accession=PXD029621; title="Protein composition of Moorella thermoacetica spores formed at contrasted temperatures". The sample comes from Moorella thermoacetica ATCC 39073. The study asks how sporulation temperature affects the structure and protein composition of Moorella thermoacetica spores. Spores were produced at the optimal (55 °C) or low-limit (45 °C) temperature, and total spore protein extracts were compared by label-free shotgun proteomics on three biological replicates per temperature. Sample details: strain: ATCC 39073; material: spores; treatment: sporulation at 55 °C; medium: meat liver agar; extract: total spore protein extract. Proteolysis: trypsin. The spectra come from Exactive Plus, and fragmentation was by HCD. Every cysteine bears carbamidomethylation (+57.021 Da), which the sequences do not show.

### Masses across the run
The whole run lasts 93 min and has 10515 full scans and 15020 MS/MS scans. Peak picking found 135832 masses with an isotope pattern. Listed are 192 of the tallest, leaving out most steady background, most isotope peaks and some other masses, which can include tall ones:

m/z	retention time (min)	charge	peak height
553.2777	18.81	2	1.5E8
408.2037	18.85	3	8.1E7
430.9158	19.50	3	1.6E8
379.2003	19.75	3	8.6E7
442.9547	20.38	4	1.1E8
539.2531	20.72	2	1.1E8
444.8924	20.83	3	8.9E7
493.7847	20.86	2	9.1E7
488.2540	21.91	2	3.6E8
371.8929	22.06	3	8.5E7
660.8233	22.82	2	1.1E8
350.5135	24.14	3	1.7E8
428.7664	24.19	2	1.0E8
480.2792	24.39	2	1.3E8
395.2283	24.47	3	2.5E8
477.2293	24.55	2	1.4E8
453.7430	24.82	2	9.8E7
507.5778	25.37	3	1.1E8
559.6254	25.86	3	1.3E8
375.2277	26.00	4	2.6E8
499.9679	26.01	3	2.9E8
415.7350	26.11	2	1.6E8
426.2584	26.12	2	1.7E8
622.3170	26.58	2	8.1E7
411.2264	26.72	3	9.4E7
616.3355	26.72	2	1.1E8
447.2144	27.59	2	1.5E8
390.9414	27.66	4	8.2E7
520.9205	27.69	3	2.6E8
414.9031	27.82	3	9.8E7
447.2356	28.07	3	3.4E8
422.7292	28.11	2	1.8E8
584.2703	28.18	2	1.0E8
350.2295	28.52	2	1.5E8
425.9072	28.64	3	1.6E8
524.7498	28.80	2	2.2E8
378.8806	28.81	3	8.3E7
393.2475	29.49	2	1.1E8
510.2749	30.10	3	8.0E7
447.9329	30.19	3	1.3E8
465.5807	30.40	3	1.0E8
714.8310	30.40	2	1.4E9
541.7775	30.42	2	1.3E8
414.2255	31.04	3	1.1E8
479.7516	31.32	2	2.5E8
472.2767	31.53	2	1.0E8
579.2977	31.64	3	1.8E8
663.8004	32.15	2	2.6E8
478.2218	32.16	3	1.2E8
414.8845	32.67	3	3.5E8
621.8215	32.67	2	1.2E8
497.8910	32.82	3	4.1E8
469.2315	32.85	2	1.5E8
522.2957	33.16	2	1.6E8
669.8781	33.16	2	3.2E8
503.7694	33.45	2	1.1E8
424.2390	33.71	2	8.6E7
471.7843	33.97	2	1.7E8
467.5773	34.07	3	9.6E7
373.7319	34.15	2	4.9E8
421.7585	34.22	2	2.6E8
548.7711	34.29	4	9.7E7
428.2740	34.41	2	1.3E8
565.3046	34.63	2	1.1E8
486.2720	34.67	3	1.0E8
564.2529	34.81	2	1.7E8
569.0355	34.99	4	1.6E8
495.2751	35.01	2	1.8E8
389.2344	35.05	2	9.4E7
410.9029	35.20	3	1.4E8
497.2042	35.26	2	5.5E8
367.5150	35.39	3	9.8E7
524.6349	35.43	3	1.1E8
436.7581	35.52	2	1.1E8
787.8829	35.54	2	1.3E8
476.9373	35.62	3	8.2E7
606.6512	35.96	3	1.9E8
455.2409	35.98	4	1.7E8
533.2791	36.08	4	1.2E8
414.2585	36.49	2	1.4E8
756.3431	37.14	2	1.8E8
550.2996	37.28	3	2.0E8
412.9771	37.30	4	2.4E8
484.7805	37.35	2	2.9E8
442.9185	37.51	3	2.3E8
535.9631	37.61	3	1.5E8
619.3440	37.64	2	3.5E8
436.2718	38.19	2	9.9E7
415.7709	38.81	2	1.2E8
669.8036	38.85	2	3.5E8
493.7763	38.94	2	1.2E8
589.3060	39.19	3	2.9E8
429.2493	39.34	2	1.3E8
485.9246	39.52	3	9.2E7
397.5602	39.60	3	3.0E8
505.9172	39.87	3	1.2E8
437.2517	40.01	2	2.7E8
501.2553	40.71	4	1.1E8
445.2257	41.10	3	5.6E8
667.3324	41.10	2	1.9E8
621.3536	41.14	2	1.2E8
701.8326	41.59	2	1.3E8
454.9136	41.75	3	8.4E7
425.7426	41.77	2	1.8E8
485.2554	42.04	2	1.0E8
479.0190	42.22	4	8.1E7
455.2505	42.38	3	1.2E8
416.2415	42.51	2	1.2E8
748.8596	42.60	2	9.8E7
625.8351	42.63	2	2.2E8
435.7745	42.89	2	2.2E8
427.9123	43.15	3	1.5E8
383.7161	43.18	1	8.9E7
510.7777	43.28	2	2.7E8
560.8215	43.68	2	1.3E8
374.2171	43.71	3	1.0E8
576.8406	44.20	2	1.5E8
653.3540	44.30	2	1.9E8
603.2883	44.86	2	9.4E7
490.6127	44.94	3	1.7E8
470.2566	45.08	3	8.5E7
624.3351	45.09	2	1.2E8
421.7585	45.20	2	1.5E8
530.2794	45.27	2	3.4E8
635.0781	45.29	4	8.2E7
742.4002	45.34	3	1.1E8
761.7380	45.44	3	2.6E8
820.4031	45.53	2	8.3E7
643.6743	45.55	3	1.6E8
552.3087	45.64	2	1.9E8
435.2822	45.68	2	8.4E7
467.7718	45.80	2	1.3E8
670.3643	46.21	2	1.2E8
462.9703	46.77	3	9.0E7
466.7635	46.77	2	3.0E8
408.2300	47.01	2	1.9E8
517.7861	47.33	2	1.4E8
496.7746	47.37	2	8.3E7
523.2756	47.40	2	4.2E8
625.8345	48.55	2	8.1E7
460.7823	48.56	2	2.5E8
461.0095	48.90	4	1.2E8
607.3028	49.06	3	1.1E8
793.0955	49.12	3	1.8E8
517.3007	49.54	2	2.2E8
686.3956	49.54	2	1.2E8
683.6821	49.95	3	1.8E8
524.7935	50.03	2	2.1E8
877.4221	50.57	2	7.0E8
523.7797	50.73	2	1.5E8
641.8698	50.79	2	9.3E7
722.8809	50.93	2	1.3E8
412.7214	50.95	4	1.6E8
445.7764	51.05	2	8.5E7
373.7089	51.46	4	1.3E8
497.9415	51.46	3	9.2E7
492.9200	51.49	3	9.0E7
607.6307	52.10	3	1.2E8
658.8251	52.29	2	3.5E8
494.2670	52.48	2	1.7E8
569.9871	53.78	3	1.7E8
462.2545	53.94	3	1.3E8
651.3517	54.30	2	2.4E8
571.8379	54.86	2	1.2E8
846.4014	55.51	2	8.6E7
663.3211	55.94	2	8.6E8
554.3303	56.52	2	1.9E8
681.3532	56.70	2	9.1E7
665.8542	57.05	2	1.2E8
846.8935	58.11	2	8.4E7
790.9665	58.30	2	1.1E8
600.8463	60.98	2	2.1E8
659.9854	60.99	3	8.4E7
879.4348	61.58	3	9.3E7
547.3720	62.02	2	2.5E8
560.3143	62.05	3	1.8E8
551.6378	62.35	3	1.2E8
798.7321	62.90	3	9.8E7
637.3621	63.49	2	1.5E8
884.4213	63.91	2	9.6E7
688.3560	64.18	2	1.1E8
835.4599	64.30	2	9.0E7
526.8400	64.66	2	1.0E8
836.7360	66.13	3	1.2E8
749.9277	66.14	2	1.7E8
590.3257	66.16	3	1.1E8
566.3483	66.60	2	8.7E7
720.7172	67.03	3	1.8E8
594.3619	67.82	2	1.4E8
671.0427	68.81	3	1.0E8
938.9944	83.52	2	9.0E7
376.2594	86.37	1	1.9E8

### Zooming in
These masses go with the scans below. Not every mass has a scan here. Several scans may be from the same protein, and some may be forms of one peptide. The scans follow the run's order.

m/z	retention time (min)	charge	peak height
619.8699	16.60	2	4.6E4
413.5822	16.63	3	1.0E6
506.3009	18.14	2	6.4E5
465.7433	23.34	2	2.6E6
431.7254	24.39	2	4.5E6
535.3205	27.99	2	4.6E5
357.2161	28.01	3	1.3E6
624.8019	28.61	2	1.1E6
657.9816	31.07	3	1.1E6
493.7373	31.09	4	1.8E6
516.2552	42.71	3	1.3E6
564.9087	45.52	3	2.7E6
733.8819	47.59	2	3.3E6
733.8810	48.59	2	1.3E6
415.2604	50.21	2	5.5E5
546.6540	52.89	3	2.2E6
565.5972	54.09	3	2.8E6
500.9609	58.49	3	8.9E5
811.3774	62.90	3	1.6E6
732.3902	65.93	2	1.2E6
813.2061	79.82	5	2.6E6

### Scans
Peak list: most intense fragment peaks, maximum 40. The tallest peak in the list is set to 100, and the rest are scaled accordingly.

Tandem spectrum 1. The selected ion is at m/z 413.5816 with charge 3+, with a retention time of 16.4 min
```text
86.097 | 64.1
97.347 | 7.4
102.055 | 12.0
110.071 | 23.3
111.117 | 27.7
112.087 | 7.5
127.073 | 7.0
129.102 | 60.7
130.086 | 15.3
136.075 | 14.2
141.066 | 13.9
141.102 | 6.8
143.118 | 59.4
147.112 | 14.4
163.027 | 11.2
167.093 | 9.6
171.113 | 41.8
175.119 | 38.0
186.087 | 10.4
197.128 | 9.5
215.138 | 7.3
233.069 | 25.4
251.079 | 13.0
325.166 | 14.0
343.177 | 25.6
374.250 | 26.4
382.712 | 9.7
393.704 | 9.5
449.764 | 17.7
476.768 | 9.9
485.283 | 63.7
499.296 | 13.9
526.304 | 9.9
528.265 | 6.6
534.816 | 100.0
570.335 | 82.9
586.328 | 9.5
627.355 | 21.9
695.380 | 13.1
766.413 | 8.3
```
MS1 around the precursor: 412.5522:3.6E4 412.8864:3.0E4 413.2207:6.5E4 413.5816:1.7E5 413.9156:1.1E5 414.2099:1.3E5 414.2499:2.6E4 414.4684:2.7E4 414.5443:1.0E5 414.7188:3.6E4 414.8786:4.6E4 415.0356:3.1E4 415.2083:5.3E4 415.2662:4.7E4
Assignment: VAVAGRVPDKAR
Chance of being right: 99%
Competing matches: nothing close
From: Redox-active disulfide protein 2 (Moth_1624, Q2RI13)
Ion assignments:
175.12  y1
374.25  y3
586.33  y5
449.76  y8 2+
485.28  y9 2+
534.82  y10 2+
570.34  y11 2+
171.11  b2
476.77  y9-NH3 2+
526.30  y10-NH3 2+
143.12  a2
197.13  internal VP
112.09  imm. R-NH3

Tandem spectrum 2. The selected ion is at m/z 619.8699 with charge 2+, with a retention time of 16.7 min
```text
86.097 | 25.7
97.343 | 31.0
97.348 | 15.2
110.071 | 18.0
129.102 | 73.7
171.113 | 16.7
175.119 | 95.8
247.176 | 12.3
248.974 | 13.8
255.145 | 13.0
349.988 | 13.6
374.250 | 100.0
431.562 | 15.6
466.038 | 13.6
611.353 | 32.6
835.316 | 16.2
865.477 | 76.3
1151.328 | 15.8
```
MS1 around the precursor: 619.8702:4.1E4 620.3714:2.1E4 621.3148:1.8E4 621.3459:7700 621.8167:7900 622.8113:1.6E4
The same neutral mass as scan 1, in a different charge state and at about the same time. Recurring here: that scan's b2, y1 and y3.
Assignment: VAVAGRVPDKAR
Chance of being right: 90%
Competing matches: nothing close
From: Redox-active disulfide protein 2 (Moth_1624, Q2RI13)
Ion assignments:
175.12  y1
374.25  y3
171.11  b2
865.48  b9
611.35  precursor-NH3 2+

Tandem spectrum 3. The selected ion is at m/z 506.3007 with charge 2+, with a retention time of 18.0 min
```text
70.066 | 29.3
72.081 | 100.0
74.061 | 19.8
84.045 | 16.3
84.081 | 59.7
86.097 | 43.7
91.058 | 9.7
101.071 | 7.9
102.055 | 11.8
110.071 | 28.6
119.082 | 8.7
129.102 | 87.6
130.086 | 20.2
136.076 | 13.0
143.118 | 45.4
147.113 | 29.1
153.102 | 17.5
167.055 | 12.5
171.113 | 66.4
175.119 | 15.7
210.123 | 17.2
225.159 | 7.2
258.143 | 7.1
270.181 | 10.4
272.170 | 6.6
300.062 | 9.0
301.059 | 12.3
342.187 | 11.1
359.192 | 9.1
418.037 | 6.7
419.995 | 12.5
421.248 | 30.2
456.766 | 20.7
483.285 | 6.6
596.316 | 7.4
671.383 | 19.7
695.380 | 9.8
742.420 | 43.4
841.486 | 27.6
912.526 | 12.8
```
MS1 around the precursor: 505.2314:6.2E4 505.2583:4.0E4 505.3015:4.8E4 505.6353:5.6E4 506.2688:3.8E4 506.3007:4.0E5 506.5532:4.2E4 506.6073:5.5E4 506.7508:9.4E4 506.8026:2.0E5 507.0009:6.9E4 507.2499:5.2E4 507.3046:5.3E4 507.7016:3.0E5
Relative to scan 1, the neutral mass is about 227.14 Da lighter. Shared peaks include that scan's b2. Moved by the same mass, divided by the ion's charge: scan 1's y3 to 147.11 (y1 here), y5 to 359.19 (y3 here), y10 2+ to 421.25 (y8 2+ here), y11 2+ to 456.77 (y9 2+ here).
Assignment: VAVAGRVPDK
Chance of being right: 99%
Competing matches: nothing close
From: Redox-active disulfide protein 2 (Moth_1624, Q2RI13)
Ion assignments:
147.11  y1
359.19  y3
671.38  y6
742.42  y7
841.49  y8
421.25  y8 2+
912.53  y9
456.77  y9 2+
171.11  b2
270.18  b3
129.10  y1-H2O
130.09  y1-NH3
153.10  b2-H2O
143.12  a2
70.07  imm. P
72.08  imm. V
84.08  imm. K-NH3

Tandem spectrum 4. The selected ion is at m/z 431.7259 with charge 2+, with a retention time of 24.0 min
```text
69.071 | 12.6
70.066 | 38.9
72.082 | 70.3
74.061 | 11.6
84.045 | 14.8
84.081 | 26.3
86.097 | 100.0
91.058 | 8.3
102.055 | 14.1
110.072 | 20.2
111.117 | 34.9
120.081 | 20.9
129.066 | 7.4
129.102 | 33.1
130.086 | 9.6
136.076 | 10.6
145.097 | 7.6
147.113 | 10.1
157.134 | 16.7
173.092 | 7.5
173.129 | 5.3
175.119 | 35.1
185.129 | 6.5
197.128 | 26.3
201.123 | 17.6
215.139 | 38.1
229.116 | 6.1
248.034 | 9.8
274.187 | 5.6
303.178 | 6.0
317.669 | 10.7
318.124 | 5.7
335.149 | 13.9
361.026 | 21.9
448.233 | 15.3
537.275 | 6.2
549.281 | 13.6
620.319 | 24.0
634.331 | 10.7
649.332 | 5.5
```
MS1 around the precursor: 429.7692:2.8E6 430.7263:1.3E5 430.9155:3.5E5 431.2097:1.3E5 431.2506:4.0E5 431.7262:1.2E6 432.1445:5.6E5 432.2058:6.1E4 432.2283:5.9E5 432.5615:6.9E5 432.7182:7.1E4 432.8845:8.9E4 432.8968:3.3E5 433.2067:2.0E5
Assignment: EIATICR
Chance of being right: 90%
Competing matches: nothing close
Ion assignments:
175.12  y1
335.15  y2
448.23  y3
549.28  y4
620.32  y5
318.12  y2-NH3
102.06  a1
215.14  a2
74.06  imm. T
84.05  imm. E-H2O
86.10  imm. L/I

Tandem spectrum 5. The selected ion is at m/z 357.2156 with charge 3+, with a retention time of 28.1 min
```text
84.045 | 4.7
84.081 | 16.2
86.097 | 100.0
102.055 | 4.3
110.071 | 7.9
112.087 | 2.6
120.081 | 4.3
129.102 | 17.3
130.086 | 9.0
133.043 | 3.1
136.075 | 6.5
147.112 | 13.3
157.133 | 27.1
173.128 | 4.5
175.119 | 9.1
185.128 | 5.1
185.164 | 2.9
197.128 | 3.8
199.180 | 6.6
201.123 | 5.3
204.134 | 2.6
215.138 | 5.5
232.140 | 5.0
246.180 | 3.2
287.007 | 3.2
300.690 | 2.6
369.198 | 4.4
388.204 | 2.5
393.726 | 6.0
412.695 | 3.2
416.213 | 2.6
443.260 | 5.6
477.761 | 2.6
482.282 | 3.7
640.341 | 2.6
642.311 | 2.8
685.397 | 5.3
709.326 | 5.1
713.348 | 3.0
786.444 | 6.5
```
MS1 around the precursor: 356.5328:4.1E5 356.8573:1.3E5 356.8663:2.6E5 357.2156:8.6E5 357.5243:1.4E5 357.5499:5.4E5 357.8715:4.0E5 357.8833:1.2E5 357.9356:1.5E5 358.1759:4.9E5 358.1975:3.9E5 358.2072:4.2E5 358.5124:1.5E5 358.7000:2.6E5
Assignment: AIVTLRPGDK
Chance of being right: 99%
Competing matches: nothing close
From: Large ribosomal subunit protein uL23 (rplW, Q2RFP9)
Ion assignments:
147.11  y1
416.21  y4
685.40  y6
786.44  y7
393.73  y7 2+
443.26  y8 2+
185.13  b2
129.10  y1-H2O
130.09  y1-NH3
157.13  a2
173.13  internal VT-CO
197.13  internal TL-H2O
201.12  internal VT
215.14  internal TL
84.08  imm. K-NH3
86.10  imm. L/I
112.09  imm. R-NH3
Likely co-fragmented peptide: LLEACLHGR/3 at m/z 356.86, with y1 175.12, y2 232.14, y3 369.20, y4 482.28, y5 642.31, y6 713.35

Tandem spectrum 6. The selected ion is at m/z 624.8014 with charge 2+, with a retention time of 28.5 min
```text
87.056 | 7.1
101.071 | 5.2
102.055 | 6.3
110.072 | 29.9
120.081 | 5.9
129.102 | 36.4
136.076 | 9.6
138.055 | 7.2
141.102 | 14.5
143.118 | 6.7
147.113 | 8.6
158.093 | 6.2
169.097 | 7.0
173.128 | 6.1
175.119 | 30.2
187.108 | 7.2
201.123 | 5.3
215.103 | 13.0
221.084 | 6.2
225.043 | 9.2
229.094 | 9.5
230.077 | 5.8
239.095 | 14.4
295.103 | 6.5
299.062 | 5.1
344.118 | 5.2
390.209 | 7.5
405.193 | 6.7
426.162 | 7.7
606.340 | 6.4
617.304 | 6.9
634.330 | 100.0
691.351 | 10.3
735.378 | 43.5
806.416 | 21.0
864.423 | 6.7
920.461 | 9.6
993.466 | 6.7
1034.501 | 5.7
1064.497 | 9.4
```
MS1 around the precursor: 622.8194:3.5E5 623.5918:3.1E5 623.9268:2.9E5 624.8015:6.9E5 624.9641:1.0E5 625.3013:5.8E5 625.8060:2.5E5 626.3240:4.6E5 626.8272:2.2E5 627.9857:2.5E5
Assignment: VDNNATPFTNR
Chance of being right: 99%
Competing matches: nothing close
From: Phosphoribosylformylglycinamidine synthase subunit PurQ (purQ, Q2RGU4)
Ion assignments:
175.12  y1
390.21  y3
634.33  y5
735.38  y6
806.42  y7
920.46  y8
1034.50  y9
215.10  b2
158.09  y1-NH3
617.30  y5-NH3
426.16  b4-NH3
187.11  a2
229.09  internal NN
230.08  internal DN
344.12  internal DNN
87.06  imm. N
120.08  imm. F

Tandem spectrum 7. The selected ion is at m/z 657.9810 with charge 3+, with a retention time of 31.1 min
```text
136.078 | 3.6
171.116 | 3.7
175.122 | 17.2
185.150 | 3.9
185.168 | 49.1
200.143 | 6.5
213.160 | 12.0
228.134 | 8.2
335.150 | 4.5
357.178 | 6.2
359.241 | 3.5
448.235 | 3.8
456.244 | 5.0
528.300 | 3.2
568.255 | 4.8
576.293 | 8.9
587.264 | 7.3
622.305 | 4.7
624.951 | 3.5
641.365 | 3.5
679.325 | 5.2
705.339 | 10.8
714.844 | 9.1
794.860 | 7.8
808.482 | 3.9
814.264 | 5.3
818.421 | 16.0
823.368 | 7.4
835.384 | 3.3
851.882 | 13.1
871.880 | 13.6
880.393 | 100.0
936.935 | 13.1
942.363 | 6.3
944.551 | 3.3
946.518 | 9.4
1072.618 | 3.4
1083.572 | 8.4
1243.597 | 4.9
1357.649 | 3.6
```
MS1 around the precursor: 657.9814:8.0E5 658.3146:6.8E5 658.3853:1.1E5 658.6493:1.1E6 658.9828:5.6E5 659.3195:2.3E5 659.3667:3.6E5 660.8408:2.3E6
Assignment: VLGGGCANCHKLEQLCR
Chance of being right: 99%
Competing matches: nothing close
From: Redox-active disulfide protein 2 (Moth_1624, Q2RI13)
Ion assignments:
335.15  y2
448.24  y3
576.29  y4
705.34  y5
818.42  y6
946.52  y7
1083.57  y8
1243.60  y9
622.31  y9 2+
1357.65  y10
679.33  y10 2+
714.84  y11 2+
794.86  y12 2+
823.37  y13 2+
851.88  y14 2+
568.26  y14 3+
880.39  y15 2+
587.26  y15 3+
936.94  y16 2+
213.16  b2
871.88  y15-NH3 2+
228.13  internal LGG

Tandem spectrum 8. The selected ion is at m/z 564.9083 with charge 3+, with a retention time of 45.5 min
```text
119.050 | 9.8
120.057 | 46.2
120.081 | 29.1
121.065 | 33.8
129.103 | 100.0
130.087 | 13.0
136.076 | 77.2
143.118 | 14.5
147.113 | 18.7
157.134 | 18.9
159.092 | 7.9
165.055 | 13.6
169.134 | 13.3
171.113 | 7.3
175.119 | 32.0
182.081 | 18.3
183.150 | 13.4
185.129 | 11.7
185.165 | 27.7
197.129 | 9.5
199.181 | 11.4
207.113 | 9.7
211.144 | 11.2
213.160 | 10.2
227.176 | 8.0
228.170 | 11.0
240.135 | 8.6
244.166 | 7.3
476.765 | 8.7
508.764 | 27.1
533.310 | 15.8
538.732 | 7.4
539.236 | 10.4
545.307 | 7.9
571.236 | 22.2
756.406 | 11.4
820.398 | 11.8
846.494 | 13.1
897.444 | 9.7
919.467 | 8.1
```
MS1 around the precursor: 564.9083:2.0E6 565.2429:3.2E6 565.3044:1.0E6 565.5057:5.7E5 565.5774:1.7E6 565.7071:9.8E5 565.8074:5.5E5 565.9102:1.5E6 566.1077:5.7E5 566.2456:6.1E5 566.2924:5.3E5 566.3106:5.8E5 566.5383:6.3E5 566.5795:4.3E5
Assignment: unassigned

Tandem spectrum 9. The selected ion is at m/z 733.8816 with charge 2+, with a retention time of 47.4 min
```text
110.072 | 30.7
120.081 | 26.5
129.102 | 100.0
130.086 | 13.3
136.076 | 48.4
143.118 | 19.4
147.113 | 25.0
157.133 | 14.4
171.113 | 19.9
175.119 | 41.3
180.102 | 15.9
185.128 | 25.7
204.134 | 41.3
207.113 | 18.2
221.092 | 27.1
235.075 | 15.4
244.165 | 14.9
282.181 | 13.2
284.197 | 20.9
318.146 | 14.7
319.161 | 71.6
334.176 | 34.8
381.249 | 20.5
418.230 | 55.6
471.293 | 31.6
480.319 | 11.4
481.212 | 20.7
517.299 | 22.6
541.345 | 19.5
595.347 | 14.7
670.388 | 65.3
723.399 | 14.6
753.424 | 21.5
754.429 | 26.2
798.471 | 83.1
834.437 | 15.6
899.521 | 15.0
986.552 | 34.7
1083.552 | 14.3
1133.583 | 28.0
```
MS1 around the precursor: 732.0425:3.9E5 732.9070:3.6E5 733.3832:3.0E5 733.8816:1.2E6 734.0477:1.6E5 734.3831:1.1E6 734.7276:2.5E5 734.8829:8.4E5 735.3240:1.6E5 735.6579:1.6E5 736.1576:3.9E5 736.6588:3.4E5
Assignment: YGIM(+15.99)STPALVVN(+0.98)GK
Chance of being right: 99%
Competing matches: nothing close
From: Redox-active disulfide protein 2 (Moth_1624, Q2RI13)
Ion assignments:
147.11  y1
204.13  y2
319.16  y3
418.23  y4
517.30  y5
798.47  y8
899.52  y9
986.55  y10
1133.58  y11
221.09  b2
334.18  b3
481.21  b4
129.10  y1-H2O
130.09  y1-NH3
143.12  internal GI-CO
157.13  internal AL-CO
171.11  internal GI
185.13  internal AL
235.08  internal M(+15.99)S
282.18  internal PAL
284.20  internal ALV
318.15  internal GIM(+15.99)
381.25  internal PALV
480.32  internal PALVV
595.35  internal PALVVN(+0.98)
136.08  imm. Y

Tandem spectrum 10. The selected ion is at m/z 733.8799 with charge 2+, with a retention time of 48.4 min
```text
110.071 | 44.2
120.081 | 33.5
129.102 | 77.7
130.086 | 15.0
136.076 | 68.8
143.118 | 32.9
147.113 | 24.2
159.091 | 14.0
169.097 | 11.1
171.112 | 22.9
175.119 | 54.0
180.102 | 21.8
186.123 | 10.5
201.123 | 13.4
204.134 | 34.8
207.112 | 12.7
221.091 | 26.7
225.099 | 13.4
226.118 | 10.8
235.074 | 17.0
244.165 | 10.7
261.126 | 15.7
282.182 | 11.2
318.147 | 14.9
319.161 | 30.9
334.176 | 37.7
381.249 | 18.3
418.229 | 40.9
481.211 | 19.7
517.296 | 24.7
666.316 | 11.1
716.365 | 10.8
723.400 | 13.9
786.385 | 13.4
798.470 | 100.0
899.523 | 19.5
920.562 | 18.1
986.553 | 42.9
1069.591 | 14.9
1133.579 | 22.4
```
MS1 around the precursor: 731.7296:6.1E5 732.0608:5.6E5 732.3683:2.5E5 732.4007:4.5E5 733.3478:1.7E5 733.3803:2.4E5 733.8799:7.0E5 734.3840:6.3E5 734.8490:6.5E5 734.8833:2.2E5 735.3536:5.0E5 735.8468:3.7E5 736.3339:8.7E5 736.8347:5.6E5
Same precursor as scan 9. Recurring here: scan 9's y2, y3, y4, y5, y8, y9, y10 and y11.
Assignment: YGIM(+15.99)STPALVVN(+0.98)GK
Chance of being right: 99%
Competing matches: nothing close
From: Redox-active disulfide protein 2 (Moth_1624, Q2RI13)
Ion assignments:
147.11  y1
204.13  y2
319.16  y3
418.23  y4
517.30  y5
798.47  y8
899.52  y9
986.55  y10
1133.58  y11
221.09  b2
334.18  b3
481.21  b4
129.10  y1-H2O
130.09  y1-NH3
186.12  y2-H2O
1069.59  y11-CH4SO
143.12  internal GI-CO
169.10  internal PA
171.11  internal GI
235.07  internal M(+15.99)S
261.13  internal IM(+15.99)
282.18  internal PAL
318.15  internal GIM(+15.99)
381.25  internal PALV
136.08  imm. Y

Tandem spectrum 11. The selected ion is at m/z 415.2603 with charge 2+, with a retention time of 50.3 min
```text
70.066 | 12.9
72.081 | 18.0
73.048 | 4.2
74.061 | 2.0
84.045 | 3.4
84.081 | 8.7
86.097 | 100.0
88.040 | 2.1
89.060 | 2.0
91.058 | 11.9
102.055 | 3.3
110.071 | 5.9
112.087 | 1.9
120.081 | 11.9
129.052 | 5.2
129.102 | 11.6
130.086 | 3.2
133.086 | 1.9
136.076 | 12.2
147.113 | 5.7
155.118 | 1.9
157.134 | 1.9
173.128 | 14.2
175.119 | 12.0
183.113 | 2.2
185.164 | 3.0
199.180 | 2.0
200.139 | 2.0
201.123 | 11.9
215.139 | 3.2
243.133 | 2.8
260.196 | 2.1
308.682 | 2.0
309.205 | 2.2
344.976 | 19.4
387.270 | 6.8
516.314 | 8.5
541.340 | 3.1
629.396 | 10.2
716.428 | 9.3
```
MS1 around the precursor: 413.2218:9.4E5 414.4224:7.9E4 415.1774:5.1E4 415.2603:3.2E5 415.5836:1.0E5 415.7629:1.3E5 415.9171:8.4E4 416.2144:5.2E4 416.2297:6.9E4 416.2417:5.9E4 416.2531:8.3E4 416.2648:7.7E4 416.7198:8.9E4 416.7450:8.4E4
Assignment: LSLELVR
Chance of being right: 99%
Competing matches: nothing close
From: Aldehyde ferredoxin oxidoreductase (Moth_2300, Q2RG52)
Ion assignments:
175.12  y1
387.27  y3
516.31  y4
629.40  y5
716.43  y6
201.12  b2
183.11  b2-H2O
173.13  a2
215.14  internal LE-CO
243.13  internal LE
72.08  imm. V
84.05  imm. E-H2O
86.10  imm. L/I
102.06  imm. E
112.09  imm. R-NH3

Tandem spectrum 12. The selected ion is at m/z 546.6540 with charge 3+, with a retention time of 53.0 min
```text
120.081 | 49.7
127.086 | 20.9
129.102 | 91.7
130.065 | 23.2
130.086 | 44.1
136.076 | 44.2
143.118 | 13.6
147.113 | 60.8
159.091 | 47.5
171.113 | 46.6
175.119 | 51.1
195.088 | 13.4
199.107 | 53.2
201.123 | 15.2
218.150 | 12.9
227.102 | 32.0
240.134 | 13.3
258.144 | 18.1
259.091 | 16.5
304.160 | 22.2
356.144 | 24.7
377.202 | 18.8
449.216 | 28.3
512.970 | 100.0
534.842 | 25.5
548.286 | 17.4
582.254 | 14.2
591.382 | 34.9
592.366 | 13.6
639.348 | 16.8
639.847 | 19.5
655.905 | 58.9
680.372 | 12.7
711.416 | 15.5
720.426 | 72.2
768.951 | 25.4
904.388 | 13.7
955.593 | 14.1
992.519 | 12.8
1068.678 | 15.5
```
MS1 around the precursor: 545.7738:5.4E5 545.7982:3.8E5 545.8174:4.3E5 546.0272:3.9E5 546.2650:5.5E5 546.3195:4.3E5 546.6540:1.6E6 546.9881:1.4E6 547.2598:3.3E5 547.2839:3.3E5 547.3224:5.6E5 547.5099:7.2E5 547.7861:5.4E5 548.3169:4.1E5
Assignment: TPEEIIIRPLVTEK
Chance of being right: 99%
Competing matches: nothing close
From: Large ribosomal subunit protein uL23 (rplW, Q2RFP9)
Ion assignments:
147.11  y1
377.20  y3
955.59  y8
1068.68  y9
534.84  y9 2+
591.38  y10 2+
655.91  y11 2+
720.43  y12 2+
768.95  y13 2+
512.97  y13 3+
199.11  b2
129.10  y1-H2O
130.09  y1-NH3
258.14  y2-H2O
711.42  y12-H2O 2+
171.11  a2
201.12  internal VT
227.10  internal PE
259.09  internal EE
356.14  internal PEE

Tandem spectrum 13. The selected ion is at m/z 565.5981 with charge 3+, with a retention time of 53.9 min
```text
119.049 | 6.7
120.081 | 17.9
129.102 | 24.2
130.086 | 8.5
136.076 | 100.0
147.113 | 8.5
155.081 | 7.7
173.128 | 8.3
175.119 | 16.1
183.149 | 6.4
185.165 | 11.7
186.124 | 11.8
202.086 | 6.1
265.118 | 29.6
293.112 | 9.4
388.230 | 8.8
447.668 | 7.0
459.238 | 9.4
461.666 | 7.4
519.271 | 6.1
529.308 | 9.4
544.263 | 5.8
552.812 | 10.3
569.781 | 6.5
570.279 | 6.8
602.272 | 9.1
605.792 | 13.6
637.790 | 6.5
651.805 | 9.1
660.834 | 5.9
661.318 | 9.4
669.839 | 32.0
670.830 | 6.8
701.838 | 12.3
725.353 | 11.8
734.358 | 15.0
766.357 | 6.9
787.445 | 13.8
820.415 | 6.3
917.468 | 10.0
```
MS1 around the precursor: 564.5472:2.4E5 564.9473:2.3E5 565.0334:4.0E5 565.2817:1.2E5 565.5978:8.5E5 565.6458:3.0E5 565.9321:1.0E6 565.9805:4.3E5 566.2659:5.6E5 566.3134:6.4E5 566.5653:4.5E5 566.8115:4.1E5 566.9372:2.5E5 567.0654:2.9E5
Assignment: no reliable match

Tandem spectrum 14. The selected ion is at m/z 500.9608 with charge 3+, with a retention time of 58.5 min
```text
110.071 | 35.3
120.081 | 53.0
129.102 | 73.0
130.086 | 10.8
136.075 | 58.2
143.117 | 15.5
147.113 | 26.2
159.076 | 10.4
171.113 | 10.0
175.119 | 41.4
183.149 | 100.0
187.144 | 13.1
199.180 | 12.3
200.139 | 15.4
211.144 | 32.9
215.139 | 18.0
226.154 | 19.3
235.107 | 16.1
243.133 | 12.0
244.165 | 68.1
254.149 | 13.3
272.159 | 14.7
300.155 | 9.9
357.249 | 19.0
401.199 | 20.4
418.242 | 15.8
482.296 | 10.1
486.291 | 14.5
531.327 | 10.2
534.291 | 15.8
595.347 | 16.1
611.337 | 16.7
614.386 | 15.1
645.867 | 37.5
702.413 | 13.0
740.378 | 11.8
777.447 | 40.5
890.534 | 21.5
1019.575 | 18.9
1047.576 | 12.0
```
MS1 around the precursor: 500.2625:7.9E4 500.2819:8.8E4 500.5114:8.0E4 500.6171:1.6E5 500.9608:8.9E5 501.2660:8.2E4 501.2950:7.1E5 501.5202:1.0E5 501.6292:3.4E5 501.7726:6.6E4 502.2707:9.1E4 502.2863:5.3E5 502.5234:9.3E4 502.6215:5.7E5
Assignment: none found

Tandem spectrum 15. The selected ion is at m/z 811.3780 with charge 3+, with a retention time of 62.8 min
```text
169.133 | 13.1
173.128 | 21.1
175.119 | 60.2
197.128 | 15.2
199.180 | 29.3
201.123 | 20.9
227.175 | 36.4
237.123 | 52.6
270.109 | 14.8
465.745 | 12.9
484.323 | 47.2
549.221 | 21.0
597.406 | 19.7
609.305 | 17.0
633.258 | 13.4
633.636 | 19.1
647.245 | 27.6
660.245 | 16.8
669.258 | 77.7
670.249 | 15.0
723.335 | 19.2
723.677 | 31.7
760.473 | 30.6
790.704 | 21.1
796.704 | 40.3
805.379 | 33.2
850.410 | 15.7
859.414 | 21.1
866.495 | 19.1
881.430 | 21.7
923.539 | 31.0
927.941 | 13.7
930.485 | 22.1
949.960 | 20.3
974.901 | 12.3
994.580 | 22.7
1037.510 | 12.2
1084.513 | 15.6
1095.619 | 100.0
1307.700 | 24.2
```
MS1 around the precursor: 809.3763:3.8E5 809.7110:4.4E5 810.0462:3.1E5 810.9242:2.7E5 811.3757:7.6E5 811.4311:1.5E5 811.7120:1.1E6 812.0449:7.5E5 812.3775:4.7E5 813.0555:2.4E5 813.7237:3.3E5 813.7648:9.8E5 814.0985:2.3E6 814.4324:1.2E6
Assignment: none found

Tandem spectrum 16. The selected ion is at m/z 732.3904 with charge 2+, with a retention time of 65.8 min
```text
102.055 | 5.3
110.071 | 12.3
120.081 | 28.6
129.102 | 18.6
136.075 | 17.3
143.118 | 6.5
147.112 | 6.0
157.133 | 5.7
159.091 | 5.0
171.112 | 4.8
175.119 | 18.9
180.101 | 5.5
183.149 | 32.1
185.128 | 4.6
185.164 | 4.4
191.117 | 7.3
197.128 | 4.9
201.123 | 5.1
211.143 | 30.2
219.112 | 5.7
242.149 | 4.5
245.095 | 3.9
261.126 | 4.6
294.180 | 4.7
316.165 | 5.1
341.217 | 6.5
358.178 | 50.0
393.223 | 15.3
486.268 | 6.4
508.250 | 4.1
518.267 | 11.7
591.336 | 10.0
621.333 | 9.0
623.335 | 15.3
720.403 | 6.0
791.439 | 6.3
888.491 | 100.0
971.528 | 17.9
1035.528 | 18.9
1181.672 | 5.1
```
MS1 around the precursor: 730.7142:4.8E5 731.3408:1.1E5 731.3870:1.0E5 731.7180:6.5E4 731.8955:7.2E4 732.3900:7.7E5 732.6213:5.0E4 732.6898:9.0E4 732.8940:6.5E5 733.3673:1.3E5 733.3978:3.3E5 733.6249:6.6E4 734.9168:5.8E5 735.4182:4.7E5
Assignment: FAPIM(+15.99)PAVIDFAR
Chance of being right: 99%
Competing matches: nothing close
From: Phosphoribosylformylglycinamidine synthase subunit PurQ (purQ, Q2RGU4)
Ion assignments:
175.12  y1
393.22  y3
508.25  y4
621.33  y5
720.40  y6
791.44  y7
888.49  y8
1035.53  y9
518.27  y9 2+
623.34  y11 2+
219.11  b2
316.17  b3
971.53  y9-CH4SO
486.27  y9-CH4SO 2+
1181.67  y11-CH4SO
591.34  y11-CH4SO 2+
191.12  a2
143.12  internal AV-CO
171.11  internal AV
183.15  internal PI-CO
211.14  internal PI
245.10  internal M(+15.99)P
261.13  internal IM(+15.99)
358.18  internal PIM(+15.99)
120.08  imm. F

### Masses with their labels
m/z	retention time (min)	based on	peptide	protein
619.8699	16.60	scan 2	VAVAGRVPDKAR	Redox-active disulfide protein 2 (Q2RI13)
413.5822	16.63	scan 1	VAVAGRVPDKAR	Redox-active disulfide protein 2 (Q2RI13)
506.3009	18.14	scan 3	VAVAGRVPDK	Redox-active disulfide protein 2 (Q2RI13)
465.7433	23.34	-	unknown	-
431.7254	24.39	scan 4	EIATICR	-
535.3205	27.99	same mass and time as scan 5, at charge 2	AIVTLRPGDK	rplW
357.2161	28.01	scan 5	AIVTLRPGDK	rplW
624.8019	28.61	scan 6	VDNNATPFTNR	purQ
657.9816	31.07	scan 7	VLGGGCANCHKLEQLCR	Redox-active disulfide protein 2 (Q2RI13)
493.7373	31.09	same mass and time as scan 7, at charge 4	VLGGGCANCHKLEQLCR	Redox-active disulfide protein 2 (Q2RI13)
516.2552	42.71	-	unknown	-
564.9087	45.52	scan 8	unknown	-
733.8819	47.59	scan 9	YGIM(+15.99)STPALVVN(+0.98)GK	Redox-active disulfide protein 2 (Q2RI13)
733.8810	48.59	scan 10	YGIM(+15.99)STPALVVN(+0.98)GK	Redox-active disulfide protein 2 (Q2RI13)
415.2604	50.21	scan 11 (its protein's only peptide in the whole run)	LSLELVR	Aldehyde ferredoxin oxidoreductase (Q2RG52) (rests on one peptide)
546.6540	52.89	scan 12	TPEEIIIRPLVTEK	rplW
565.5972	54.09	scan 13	unknown	-
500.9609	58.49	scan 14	unknown	-
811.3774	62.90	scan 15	unknown	-
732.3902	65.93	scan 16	FAPIM(+15.99)PAVIDFAR	purQ
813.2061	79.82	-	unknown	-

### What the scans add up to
- Scans 1, 2, 3, 7, 9 and 10: 4 peptides of Redox-active disulfide protein 2 (Moth_1624, Q2RI13). These scans cover residues 5-21 and 45-70 of its 81 residues.
- Scans 5 and 12: 2 peptides of Large ribosomal subunit protein uL23 (rplW, Q2RFP9). These scans cover residues 3-16 and 79-88 of its 96 residues.
- Scans 6 and 16: 2 peptides of Phosphoribosylformylglycinamidine synthase subunit PurQ (purQ, Q2RGU4). These scans cover residues 65-77 and 119-129 of its 236 residues.